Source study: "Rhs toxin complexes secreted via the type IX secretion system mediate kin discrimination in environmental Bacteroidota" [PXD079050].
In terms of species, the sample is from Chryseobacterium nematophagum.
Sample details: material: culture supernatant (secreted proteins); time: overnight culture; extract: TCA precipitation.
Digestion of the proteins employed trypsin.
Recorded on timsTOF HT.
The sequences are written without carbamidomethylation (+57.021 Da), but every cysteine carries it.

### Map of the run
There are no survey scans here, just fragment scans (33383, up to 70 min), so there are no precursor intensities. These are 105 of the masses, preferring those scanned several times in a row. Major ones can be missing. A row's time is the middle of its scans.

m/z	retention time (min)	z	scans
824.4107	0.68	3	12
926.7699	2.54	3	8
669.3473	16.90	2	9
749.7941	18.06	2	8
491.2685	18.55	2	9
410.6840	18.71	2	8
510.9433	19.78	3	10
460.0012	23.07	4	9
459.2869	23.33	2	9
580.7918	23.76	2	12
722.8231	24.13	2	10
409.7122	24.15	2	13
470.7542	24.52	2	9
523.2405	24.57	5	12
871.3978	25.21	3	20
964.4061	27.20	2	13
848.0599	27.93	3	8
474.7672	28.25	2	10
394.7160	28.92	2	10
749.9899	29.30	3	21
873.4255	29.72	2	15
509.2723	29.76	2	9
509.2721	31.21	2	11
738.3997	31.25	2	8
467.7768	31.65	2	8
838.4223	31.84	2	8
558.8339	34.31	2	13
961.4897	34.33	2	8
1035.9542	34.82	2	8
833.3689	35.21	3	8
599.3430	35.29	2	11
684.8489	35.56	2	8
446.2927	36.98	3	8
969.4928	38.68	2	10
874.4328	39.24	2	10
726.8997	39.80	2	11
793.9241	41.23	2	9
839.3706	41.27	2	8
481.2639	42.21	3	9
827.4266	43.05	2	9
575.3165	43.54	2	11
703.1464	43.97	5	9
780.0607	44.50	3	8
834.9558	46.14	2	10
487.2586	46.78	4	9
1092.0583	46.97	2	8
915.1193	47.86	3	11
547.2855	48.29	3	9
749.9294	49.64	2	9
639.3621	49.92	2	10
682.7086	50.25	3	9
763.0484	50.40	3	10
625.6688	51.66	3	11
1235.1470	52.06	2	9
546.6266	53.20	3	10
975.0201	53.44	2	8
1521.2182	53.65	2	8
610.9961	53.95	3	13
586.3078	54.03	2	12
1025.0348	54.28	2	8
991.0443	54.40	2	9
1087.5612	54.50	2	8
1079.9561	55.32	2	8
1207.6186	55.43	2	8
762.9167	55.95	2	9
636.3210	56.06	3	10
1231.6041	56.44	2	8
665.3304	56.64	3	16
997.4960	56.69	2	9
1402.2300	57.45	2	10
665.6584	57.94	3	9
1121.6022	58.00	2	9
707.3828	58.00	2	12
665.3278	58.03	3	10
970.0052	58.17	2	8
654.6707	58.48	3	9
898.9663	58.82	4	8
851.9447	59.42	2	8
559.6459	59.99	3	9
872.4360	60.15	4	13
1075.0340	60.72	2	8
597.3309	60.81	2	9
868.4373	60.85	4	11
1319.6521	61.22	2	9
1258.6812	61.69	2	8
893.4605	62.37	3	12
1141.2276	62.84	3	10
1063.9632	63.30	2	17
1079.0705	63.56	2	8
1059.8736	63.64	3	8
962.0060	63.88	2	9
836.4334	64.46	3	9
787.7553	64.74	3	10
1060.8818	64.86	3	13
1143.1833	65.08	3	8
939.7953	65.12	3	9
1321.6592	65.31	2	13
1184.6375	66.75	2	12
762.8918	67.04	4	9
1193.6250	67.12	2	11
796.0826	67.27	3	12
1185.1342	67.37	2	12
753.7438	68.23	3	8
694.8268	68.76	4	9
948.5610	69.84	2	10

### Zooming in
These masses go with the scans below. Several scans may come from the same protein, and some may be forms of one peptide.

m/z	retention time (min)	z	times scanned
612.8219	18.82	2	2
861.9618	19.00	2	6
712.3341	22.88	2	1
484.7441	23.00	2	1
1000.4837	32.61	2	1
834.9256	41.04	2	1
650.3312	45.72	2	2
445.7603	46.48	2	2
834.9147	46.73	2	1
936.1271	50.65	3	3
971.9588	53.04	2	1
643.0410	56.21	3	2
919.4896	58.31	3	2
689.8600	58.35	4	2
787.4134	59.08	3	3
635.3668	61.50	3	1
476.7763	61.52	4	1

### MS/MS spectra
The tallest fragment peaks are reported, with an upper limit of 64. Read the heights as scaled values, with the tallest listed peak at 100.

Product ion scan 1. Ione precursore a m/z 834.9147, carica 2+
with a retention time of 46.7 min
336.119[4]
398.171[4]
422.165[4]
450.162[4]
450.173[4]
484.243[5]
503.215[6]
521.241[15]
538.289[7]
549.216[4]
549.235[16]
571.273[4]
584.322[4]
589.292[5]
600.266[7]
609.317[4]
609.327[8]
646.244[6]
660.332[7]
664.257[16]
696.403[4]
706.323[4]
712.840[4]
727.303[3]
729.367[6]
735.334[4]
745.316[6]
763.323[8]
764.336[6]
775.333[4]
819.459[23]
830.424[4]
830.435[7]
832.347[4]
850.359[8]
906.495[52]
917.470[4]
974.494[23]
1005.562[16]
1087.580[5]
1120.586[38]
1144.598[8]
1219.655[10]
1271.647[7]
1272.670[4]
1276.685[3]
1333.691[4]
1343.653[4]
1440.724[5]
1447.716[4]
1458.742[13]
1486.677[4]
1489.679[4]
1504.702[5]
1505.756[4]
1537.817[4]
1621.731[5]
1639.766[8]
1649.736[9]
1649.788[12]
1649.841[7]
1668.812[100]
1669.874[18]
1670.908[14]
Best candidate: YGDGGVDVSPIADLYK
Match probability: 99%
Close rivals: none close
Protein: NH(3)-dependent NAD(+) synthetase (nadE, A0A3M7L9J0)
Explained peaks:
- 336.119: b3
- 422.165: a5
- 450.162: b5
- 538.289: y4
- 549.235: b6
- 609.327: y5
- 646.244: b7-18
- 664.257: b7
- 735.334: a8
- 745.316: b8-18
- 763.323: b8
- 819.459: y7
- 832.347: b9-18
- 850.359: b9
- 906.495: y8
- 1005.562: y9
- 1120.586: y10
- 1219.655: y11
- 1276.685: y12
- 1333.691: y13
- 1504.702: b15-18
- 1505.756: y15
- 1668.812: parent

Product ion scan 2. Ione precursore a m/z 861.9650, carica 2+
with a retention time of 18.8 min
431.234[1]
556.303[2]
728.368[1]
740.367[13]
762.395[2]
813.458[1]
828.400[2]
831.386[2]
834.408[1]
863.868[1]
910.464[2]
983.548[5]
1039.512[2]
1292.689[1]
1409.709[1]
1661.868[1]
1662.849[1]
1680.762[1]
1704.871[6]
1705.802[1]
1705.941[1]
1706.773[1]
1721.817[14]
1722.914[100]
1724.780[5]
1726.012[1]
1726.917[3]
Best candidate: not identified

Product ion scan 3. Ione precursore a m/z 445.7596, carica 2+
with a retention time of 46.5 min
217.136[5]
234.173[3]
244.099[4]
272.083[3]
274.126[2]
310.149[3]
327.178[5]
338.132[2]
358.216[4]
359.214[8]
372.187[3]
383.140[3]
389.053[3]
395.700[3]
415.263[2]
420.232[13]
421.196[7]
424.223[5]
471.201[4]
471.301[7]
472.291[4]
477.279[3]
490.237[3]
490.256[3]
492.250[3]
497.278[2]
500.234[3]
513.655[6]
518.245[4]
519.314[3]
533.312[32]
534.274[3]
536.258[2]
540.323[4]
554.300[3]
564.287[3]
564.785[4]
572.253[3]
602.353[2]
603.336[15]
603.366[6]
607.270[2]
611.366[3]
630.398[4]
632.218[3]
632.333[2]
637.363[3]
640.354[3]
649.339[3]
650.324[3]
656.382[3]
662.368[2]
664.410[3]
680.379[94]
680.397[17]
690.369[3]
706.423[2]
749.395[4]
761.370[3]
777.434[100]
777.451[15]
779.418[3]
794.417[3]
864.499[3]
Best candidate: IPFLCLK
Match probability: 80%
Close rivals: none of these [20%]
Protein: Nucleosidase (D1632_11240, A0A3M7LF72), if the peptide is right
Explained peaks:
- 274.126: internal LC
- 358.216: b3
- 420.232: y3
- 421.196: internal FLC
- 471.301: b4
- 518.245: internal PFLC
- 533.312: y4
- 534.274: internal FLCL
- 680.379: y5
- 777.434: y6

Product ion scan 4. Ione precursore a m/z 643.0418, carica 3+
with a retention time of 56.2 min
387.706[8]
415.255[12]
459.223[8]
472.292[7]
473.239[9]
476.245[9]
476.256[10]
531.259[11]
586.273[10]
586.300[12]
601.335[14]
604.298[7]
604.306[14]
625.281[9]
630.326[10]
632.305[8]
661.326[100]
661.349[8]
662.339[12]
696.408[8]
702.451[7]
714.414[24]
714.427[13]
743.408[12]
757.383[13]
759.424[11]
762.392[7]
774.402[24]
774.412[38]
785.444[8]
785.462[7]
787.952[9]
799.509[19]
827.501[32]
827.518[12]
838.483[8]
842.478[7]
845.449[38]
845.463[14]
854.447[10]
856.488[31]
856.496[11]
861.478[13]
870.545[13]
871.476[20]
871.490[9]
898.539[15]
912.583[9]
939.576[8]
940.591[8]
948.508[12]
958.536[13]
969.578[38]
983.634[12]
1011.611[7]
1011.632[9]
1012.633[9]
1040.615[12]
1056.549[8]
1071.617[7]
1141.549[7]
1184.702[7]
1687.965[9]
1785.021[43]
Best candidate: AAPLFDKLIIAIGQNSQK
Match probability: 99%
Close rivals: none close
Protein: Phosphopantetheine adenylyltransferase (coaD, A0A3M7TEE4)
Explained peaks:
- 387.706: y7^2+
- 459.223: y4-17
- 473.239: internal PLFD
- 476.245: y4
- 586.300: y5-18
- 601.335: internal PLFDK
- 604.306: y5
- 661.326: y6
- 714.414: y13^2+
- 743.408: b7
- 757.383: y7-17
- 774.412: y7
- 787.952: y14^2+
- 838.483: b8-18
- 845.449: y8
- 856.496: b8
- 958.536: y9
- 969.578: b9
- 1071.617: y10
- 1184.702: y11
- 1687.965: y15
- 1785.021: y16

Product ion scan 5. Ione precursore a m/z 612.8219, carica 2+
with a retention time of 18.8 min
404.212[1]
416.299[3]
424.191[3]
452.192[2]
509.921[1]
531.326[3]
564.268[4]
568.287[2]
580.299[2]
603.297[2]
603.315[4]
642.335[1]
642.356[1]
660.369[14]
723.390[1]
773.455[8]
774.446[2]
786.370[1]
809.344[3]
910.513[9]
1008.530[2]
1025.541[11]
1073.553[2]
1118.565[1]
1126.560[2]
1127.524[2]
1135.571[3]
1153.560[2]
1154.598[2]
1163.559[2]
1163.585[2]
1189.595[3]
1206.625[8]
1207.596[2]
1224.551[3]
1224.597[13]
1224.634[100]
Best candidate: AQDHIEDLKR
Match probability: 99%
Close rivals: none close
Protein: NH(3)-dependent NAD(+) synthetase (nadE, A0A3M7L9J0)
Explained peaks:
- 416.299: y3
- 452.192: b4
- 531.326: y4
- 642.356: y5-18
- 660.369: y5
- 773.455: y6
- 809.344: b7
- 910.513: y7
- 1025.541: y8
- 1224.634: parent

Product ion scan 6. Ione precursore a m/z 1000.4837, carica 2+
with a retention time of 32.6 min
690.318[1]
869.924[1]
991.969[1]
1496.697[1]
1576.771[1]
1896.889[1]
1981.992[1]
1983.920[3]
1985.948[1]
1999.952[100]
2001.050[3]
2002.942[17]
Best candidate: NFNKGEVVCCTQFIQR
Match probability: 60%
Close rivals: none of these [40%]
Protein: Nucleosidase (D1632_11240, A0A3M7LF72), if the peptide is right
Explained peaks:
- 690.318: b6
- 869.924: y14^2+
- 991.969: parent-17^2+
- 1496.697: y12
- 1999.952: parent

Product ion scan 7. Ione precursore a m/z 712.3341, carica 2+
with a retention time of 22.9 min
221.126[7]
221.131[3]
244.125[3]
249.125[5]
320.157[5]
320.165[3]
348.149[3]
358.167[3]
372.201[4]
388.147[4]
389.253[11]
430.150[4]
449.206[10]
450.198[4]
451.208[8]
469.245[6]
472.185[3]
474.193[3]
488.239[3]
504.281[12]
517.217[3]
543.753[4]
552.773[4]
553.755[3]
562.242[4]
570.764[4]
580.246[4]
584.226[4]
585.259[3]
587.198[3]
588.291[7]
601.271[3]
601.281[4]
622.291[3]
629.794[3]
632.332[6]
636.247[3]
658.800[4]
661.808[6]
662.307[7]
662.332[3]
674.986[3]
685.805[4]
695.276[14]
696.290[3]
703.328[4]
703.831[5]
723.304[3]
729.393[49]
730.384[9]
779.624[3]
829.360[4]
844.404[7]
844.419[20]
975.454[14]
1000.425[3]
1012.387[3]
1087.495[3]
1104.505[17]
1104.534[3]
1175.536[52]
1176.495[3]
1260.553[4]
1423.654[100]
Best candidate: TFAEMDPQDKNK
Match probability: 99%
Close rivals: none close
Protein: dITP/XTP pyrophosphatase (rdgB, A0A3M7L966)
Explained peaks:
- 221.126: a2
- 249.125: b2
- 320.157: b3
- 389.253: y3
- 449.206: b4
- 469.245: internal PQDK
- 472.185: internal MDPQ
- 488.239: y8^2+
- 504.281: y4
- 543.753: y9-18^2+
- 562.242: b5-18
- 580.246: b5
- 632.332: y5
- 661.808: y11^2+
- 662.307: y11^2+ 13C
- 695.276: b6
- 703.328: parent-18^2+
- 703.831: parent-18^2+ 13C
- 729.393: y6
- 844.419: y7
- 975.454: y8
- 1104.505: y9
- 1175.536: y10
- 1423.654: parent

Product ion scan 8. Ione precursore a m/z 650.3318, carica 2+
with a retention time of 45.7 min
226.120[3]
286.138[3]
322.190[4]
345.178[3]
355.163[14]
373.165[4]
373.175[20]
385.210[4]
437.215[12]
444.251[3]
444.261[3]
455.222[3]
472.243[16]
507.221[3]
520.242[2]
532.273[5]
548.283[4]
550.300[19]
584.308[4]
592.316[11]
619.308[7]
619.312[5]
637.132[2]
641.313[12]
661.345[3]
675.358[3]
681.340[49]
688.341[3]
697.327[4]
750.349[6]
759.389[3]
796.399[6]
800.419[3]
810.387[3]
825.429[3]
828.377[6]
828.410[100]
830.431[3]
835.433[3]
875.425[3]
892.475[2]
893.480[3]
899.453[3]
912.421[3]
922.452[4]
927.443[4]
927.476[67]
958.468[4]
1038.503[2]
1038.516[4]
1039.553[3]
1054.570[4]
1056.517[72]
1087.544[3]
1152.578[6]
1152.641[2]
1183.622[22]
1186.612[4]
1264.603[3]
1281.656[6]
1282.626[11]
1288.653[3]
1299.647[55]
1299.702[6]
Best candidate: DKEVFMIFDR
Match probability: 99%
Close rivals: none close
Protein: NH(3)-dependent NAD(+) synthetase (nadE, A0A3M7L9J0)
Explained peaks:
- 226.120: b2-18
- 345.178: a3
- 355.163: b3-18
- 373.175: b3
- 437.215: y3
- 472.243: b4
- 550.300: y4
- 619.308: b5
- 641.313: parent-18^2+
- 681.340: y5
- 750.349: b6
- 828.410: y6
- 927.476: y7
- 1038.503: y8-18
- 1056.517: y8
- 1299.647: parent
Probably co-isolated: HFESPVVLFDYPKEIK/3 at m/z 650.02, with b6 697.327, b7 796.399, y7 892.475, y8 1039.553

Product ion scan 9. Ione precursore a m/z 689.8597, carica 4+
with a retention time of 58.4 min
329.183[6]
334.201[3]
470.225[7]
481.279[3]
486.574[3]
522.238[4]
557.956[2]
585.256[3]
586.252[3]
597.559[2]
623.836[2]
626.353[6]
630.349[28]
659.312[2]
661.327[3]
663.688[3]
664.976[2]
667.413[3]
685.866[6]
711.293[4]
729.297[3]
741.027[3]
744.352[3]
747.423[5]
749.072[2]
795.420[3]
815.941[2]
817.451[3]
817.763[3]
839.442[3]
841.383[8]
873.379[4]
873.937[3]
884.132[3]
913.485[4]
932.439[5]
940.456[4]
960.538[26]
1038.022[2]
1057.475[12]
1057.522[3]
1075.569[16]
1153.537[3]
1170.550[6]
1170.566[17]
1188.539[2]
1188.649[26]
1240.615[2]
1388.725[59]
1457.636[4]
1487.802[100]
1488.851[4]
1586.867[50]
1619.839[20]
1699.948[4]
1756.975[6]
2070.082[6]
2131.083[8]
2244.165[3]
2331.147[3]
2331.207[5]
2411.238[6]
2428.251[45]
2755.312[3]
Best candidate: TNIPSLGDDSGLVVEALDGRPGIFSAR
Match probability: 99%
Close rivals: none close
Protein: dITP/XTP pyrophosphatase (rdgB, A0A3M7L966)
Explained peaks:
- 329.183: b3
- 470.225: internal PSLGD
- 585.256: internal PSLGDD
- 626.353: b6
- 630.349: y12^2+
- 685.866: y13-18^2+
- 747.423: y7
- 960.538: y9
- 1057.475: b11
- 1057.522: y21-17^2+
- 1075.569: y10
- 1153.537: b12-17
- 1170.566: b12
- 1188.649: y11
- 1388.725: y13
- 1487.802: y14
- 1586.867: y15
- 1699.948: y16
- 1756.975: y17
- 2131.083: y21
- 2244.165: y22
- 2331.207: y23
- 2411.238: y24-17
- 2428.251: y24

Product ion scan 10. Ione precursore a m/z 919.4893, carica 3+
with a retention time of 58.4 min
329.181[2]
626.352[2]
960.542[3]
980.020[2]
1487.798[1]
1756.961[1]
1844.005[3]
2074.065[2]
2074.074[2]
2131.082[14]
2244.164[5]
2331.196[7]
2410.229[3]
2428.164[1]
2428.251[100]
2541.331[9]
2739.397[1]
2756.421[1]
The same neutral mass as scan 9, in a different charge state and at about the same time. Shared peaks include scan 9's b6, y9, y14, y17, y21, y22, y23 and y24.
Best candidate: TNIPSLGDDSGLVVEALDGRPGIFSAR
Match probability: 90%
Close rivals: none close
Protein: dITP/XTP pyrophosphatase (rdgB, A0A3M7L966)
Explained peaks:
- 329.181: b3
- 626.352: b6
- 960.542: y9
- 980.020: y19^2+
- 1487.798: y14
- 1756.961: y17
- 1844.005: y18
- 2074.065: y20
- 2131.082: y21
- 2244.164: y22
- 2331.196: y23
- 2410.229: y24-18
- 2428.251: y24
- 2541.331: y25
- 2756.421: parent

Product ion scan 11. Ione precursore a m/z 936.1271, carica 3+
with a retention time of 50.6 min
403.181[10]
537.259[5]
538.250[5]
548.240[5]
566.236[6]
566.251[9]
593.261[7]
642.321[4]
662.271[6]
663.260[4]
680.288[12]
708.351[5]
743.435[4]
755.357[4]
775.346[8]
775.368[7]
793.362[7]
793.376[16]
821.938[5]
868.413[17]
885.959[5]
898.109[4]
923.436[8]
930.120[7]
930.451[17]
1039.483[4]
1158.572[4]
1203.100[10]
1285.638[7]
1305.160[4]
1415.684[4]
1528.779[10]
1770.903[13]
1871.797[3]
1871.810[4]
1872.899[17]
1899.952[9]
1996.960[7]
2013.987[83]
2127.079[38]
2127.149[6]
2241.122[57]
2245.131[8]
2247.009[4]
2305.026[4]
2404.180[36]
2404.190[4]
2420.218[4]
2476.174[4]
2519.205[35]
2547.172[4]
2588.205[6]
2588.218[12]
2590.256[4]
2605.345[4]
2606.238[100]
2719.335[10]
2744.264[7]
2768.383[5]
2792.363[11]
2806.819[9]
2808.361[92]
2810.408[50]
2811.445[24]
Best candidate: SLSDYNINEEIIEDGHSFNANALIK
Match probability: 99%
Close rivals: none close
Protein: dITP/XTP pyrophosphatase (rdgB, A0A3M7L966)
Explained peaks:
- 403.181: b4
- 538.250: a5
- 548.240: b5-18
- 566.251: b5
- 662.271: b6-18
- 663.260: b6-17
- 680.288: b6
- 708.351: y13^2+
- 743.435: y7
- 775.368: b7-18
- 793.376: b7
- 885.959: y16^2+
- 930.120: parent-18^3+
- 930.451: parent-17^3+
- 1415.684: y13
- 1528.779: y14
- 1770.903: y16
- 1899.952: y17
- 1996.960: y18-17
- 2013.987: y18
- 2127.079: y19
- 2241.122: y20
- 2404.180: y21
- 2519.205: y22
- 2547.172: b23
- 2588.218: y23-18
- 2606.238: y23
- 2719.335: y24

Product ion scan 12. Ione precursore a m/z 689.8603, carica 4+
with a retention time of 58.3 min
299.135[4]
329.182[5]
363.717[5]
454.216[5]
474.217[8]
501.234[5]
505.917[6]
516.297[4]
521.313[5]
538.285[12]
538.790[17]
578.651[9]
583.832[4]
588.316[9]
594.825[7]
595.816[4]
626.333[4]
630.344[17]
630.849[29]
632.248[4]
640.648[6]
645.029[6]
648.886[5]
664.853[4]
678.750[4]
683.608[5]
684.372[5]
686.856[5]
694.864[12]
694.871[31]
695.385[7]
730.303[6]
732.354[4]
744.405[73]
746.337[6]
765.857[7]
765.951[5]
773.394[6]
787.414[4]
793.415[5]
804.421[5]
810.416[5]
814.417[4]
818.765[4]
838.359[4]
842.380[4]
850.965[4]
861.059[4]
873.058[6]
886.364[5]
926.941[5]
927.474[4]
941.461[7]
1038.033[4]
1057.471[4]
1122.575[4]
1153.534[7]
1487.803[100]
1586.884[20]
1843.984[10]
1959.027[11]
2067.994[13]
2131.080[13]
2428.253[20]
The same precursor as scan 9 and at about the same time. Shared peaks include that scan's b3, b11, y12^2+, y14, y15, y21 and y24.
Best candidate: TNIPSLGDDSGLVVEALDGRPGIFSAR
Match probability: 90%
Close rivals: none close
Protein: dITP/XTP pyrophosphatase (rdgB, A0A3M7L966)
Explained peaks:
- 329.182: b3
- 538.285: y10^2+
- 594.825: y11^2+
- 630.344: y12^2+
- 694.864: y13^2+
- 744.405: y14^2+
- 1057.471: b11
- 1122.575: y22^2+
- 1153.534: b12-17
- 1487.803: y14
- 1586.884: y15
- 1843.984: y18
- 1959.027: y19
- 2131.080: y21
- 2428.253: y24

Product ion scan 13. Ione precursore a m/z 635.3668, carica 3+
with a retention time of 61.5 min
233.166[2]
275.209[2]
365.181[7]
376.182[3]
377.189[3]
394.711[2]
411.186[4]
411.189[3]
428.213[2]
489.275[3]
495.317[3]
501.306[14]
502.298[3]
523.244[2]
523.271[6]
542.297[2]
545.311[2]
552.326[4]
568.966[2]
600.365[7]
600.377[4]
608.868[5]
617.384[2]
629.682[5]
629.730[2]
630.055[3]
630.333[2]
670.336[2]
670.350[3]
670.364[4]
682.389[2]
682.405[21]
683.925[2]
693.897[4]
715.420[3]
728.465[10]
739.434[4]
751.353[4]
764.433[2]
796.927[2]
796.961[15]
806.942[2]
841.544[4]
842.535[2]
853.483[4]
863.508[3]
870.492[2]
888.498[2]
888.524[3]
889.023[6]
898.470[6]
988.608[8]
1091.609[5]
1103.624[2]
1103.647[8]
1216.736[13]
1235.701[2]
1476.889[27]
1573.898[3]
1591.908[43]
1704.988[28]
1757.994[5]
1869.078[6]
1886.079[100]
Best candidate: QALDLFLDFLKVPEKK
Match probability: 99%
Close rivals: none close
Protein: dITP/XTP pyrophosphatase (rdgB, A0A3M7L966)
Explained peaks:
- 275.209: y2
- 411.189: b4-17
- 428.213: b4
- 501.306: y4
- 552.326: y9^2+
- 600.365: y10-17^2+
- 600.377: y5
- 608.868: y10^2+
- 629.682: parent-17^3+
- 670.350: b6-18
- 682.405: y11^2+
- 693.897: b12-17^2+
- 728.465: y6
- 806.942: b14-17^2+
- 841.544: y7
- 870.492: b15-18^2+
- 888.524: y15^2+
- 898.470: b8-18
- 988.608: y8
- 1103.647: y9
- 1216.736: y10
- 1476.889: y12
- 1573.898: y13-18
- 1591.908: y13
- 1704.988: y14
- 1757.994: b15

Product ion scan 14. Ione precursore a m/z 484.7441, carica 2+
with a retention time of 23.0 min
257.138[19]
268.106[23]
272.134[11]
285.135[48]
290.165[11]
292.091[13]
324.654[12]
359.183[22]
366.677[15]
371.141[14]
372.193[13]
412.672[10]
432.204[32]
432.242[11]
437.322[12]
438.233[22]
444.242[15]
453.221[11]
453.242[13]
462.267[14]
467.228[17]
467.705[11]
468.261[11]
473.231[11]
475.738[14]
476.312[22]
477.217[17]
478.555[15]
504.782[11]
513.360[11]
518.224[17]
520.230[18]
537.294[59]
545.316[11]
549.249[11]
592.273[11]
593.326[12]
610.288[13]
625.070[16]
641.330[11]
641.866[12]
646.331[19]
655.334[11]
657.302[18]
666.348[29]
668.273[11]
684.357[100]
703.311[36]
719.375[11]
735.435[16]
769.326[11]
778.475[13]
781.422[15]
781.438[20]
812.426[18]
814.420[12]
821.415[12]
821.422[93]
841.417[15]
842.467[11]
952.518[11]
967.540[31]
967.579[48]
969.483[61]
Best candidate: FHFSTTTK
Match probability: 90%
Close rivals: none close
Protein: Class C beta-lactamase-related serine hydrolase (D1632_06335, A0A3M7LB36)
Explained peaks:
- 257.138: a2
- 285.135: b2
- 432.204: b3
- 432.242: y4-18
- 475.738: parent-18^2+
- 537.294: y5
- 666.348: y6-18
- 684.357: y6
- 821.415: y7

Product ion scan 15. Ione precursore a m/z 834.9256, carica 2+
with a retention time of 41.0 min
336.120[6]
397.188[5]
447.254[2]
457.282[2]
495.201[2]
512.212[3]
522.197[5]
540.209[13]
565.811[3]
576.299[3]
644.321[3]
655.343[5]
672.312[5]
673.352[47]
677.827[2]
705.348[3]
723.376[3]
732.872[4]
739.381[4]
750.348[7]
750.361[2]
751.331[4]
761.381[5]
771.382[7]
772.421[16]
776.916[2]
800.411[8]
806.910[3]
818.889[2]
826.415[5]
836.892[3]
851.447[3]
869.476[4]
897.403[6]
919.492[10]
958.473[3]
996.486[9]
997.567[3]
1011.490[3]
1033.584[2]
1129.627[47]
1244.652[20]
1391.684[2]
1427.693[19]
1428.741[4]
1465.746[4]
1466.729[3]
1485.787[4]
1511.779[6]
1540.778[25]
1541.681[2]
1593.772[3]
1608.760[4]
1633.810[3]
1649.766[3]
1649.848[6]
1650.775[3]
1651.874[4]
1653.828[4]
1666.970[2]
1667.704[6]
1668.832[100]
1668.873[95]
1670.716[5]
Best candidate: GFGYDPIFVPEGKDK
Match probability: 98%
Close rivals: none close
Protein: dITP/XTP pyrophosphatase (rdgB, A0A3M7L966)
Explained peaks:
- 336.120: internal GYD
- 447.254: y4
- 457.282: internal PIFV
- 512.212: a5
- 522.197: b5-18
- 540.209: b5
- 576.299: y5
- 655.343: y6-18
- 673.352: y6
- 732.872: y13^2+
- 750.348: b7
- 772.421: y7
- 897.403: b8
- 919.492: y8
- 996.486: b9
- 1129.627: y10
- 1244.652: y11
- 1668.832: parent

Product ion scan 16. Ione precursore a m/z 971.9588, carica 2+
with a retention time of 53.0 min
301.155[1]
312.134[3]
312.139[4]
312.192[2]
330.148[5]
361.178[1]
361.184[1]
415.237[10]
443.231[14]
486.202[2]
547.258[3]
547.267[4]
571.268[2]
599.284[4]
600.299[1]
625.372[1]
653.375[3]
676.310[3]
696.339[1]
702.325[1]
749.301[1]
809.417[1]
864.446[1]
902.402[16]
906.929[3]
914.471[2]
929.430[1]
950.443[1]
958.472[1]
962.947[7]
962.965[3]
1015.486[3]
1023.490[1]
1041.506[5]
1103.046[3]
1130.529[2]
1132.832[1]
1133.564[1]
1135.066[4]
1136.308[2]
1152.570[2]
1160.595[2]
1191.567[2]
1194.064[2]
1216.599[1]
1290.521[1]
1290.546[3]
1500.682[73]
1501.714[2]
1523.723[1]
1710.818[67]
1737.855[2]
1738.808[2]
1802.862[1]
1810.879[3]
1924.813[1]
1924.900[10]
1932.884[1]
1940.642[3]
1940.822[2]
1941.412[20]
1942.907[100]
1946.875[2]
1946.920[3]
Best candidate: MTPIPICDIPEEWREG
Match probability: 99%
Close rivals: none close
Protein: NH(3)-dependent NAD(+) synthetase (nadE, A0A3M7L9J0)
Explained peaks:
- 312.139: b3-18
- 312.192: internal TPI
- 330.148: b3
- 361.184: y3
- 415.237: a4
- 443.231: b4
- 486.202: internal PICD
- 547.258: y4
- 599.284: internal PICDI
- 625.372: a6
- 653.375: b6
- 676.310: y5
- 696.339: internal PIPICD
- 702.325: y11^2+
- 902.402: y7
- 962.947: parent-18^2+
- 1015.486: y8
- 1023.490: b9-18
- 1041.506: b9
- 1130.529: y9
- 1290.546: y10
- 1500.682: y12
- 1710.818: y14
- 1738.808: b14
- 1942.907: parent

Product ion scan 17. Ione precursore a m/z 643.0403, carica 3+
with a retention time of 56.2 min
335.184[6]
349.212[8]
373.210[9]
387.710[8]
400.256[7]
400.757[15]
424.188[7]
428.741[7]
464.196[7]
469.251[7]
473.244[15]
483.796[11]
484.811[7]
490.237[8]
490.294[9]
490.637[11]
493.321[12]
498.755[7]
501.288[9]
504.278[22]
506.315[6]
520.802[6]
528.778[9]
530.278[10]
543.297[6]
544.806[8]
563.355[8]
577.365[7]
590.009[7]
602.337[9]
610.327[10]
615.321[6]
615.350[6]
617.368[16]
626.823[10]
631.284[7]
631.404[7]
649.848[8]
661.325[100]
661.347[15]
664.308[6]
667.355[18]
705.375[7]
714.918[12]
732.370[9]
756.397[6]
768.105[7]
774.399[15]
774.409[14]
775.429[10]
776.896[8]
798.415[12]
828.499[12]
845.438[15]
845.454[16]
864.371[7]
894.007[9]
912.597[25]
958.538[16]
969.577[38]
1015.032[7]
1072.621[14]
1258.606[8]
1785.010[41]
The same precursor as scan 4 and at about the same time. The peaks in common include scan 4's b9, y6, y7, y7^2+, y8, y9 and y16.
Best candidate: AAPLFDKLIIAIGQNSQK
Match probability: 90%
Close rivals: none close
Protein: Phosphopantetheine adenylyltransferase (coaD, A0A3M7TEE4)
Explained peaks:
- 387.710: y7^2+
- 615.321: b6
- 661.325: y6
- 756.397: y7-18
- 774.409: y7
- 845.454: y8
- 958.538: y9
- 969.577: b9
- 1785.010: y16

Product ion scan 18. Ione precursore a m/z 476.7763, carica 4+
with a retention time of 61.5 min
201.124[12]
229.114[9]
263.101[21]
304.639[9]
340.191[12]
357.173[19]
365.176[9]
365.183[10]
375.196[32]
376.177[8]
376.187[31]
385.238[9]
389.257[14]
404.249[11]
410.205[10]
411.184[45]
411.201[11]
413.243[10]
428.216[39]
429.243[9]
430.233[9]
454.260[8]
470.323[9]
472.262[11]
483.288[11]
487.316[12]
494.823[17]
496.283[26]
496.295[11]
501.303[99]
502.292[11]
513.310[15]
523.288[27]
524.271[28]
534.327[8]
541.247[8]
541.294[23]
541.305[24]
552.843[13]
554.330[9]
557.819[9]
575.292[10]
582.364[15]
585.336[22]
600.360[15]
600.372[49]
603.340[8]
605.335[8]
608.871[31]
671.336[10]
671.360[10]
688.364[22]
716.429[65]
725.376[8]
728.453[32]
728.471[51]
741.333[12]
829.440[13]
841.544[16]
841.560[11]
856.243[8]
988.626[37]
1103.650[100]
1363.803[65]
The same neutral mass as scan 13, at another charge and at about the same time. Recurring here: scan 13's b4, y4, y5, y6, y7, y8, y9 and y10^2+.
Best candidate: QALDLFLDFLKVPEKK
Match probability: 99%
Close rivals: none close
Protein: dITP/XTP pyrophosphatase (rdgB, A0A3M7L966)
Explained peaks:
- 376.187: internal DLF
- 389.257: internal FLK
- 404.249: y3
- 410.205: b4-18
- 411.184: b4-17
- 413.243: internal ALDL
- 428.216: b4
- 483.288: y4-18
- 494.823: y8^2+
- 501.303: y4
- 523.288: b5-18
- 524.271: b5-17
- 541.294: b5
- 582.364: y5-18
- 600.360: y10-17^2+
- 600.372: y5
- 608.871: y10^2+
- 671.336: b6-17
- 688.364: b6
- 728.471: y6
- 841.544: y7
- 988.626: y8
- 1103.650: y9
- 1363.803: y11

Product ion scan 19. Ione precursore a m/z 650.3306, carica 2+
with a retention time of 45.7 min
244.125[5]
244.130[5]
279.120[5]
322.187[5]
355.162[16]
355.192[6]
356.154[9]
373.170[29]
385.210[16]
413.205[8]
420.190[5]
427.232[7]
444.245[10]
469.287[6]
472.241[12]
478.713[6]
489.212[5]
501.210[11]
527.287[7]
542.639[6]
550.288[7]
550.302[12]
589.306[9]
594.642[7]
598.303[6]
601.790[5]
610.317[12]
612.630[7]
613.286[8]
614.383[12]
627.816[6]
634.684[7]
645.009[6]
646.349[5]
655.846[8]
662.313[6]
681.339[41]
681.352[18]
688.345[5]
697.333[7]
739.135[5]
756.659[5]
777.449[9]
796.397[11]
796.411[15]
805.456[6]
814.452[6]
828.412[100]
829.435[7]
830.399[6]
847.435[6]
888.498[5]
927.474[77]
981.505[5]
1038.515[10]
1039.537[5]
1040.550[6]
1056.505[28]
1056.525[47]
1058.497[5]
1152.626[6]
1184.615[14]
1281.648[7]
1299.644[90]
Same precursor as scan 8 and at about the same time. Recurring here: that scan's b3, b4, y4, y5, y6, y7 and y8.
Best candidate: DKEVFMIFDR
Match probability: 99%
Close rivals: none close
Protein: NH(3)-dependent NAD(+) synthetase (nadE, A0A3M7L9J0)
Explained peaks:
- 244.130: b2
- 355.162: b3-18
- 373.170: b3
- 420.190: y3-17
- 444.245: a4
- 472.241: b4
- 550.302: y4
- 681.339: y5
- 828.412: y6
- 927.474: y7
- 1038.515: y8-18
- 1056.525: y8
- 1184.615: y9
- 1299.644: parent
Probably co-isolated: HFESPVVLFDYPKEIK/3 at m/z 650.02, with b4 501.210, b6 697.333, y6 777.449, b7 796.397, y9 1152.626

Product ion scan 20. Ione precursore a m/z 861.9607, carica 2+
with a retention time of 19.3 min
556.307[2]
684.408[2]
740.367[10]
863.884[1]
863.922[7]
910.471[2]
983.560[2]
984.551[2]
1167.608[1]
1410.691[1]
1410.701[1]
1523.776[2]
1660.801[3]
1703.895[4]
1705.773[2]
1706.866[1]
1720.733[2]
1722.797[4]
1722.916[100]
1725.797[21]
Best candidate: none found

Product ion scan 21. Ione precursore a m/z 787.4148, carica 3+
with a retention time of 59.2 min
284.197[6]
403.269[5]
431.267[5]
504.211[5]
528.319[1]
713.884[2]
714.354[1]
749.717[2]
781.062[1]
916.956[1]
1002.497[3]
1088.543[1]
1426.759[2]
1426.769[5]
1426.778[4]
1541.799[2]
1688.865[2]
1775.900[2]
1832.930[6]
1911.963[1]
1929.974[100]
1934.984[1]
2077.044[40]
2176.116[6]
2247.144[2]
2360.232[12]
Best candidate: IAVFPGSFDPITLGHYDIIER
Match probability: 99%
Close rivals: none close
Protein: Phosphopantetheine adenylyltransferase (coaD, A0A3M7TEE4)
Explained peaks:
- 284.197: b3
- 403.269: a4
- 431.267: b4
- 504.211: internal PGSFD
- 528.319: b5
- 713.884: y12^2+
- 749.717: y20^3+
- 916.956: y16^2+
- 1002.497: y8
- 1426.769: y12
- 1541.799: y13
- 1688.865: y14
- 1775.900: y15
- 1832.930: y16
- 1911.963: y17-18
- 1929.974: y17
- 2077.044: y18
- 2176.116: y19
- 2247.144: y20
- 2360.232: parent

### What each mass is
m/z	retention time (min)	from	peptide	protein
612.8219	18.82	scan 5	AQDHIEDLKR	nadE
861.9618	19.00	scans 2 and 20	unlabelled	-
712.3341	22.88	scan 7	TFAEMDPQDKNK	rdgB
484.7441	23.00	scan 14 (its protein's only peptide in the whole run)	FHFSTTTK	Class C beta-lactamase-related serine hydrolase (A0A3M7LB36) (rests on one peptide)
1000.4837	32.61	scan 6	NFNKGEVVCCTQFIQR (uncertain)	Nucleosidase (A0A3M7LF72), if the peptide is right
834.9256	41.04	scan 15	GFGYDPIFVPEGKDK	rdgB
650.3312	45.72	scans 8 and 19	DKEVFMIFDR	nadE
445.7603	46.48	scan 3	IPFLCLK (uncertain)	Nucleosidase (A0A3M7LF72), if the peptide is right
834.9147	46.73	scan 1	YGDGGVDVSPIADLYK	nadE
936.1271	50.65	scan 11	SLSDYNINEEIIEDGHSFNANALIK	rdgB
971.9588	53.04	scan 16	MTPIPICDIPEEWREG	nadE
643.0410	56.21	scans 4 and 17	AAPLFDKLIIAIGQNSQK	coaD
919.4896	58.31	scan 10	TNIPSLGDDSGLVVEALDGRPGIFSAR	rdgB
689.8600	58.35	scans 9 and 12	TNIPSLGDDSGLVVEALDGRPGIFSAR	rdgB
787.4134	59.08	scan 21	IAVFPGSFDPITLGHYDIIER	coaD
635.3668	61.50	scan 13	QALDLFLDFLKVPEKK	rdgB
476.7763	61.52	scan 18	QALDLFLDFLKVPEKK	rdgB

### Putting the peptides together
- Scans 1, 5, 8, 16 and 19: 4 peptides of NH(3)-dependent NAD(+) synthetase (nadE, A0A3M7L9J0). These scans cover residues 67-76, 154-169, 231-240 and 249-264 of its 264 residues.
- Scans 4, 17 and 21: 2 peptides of Phosphopantetheine adenylyltransferase (coaD, A0A3M7TEE4). These scans cover residues 3-41 of its 154 residues.
- Scans 7, 9, 10, 11, 12, 13, 15 and 18: 5 peptides of dITP/XTP pyrophosphatase (rdgB, A0A3M7L966). These scans cover residues 30-54, 62-88, 148-174 and 180-195 of its 195 residues.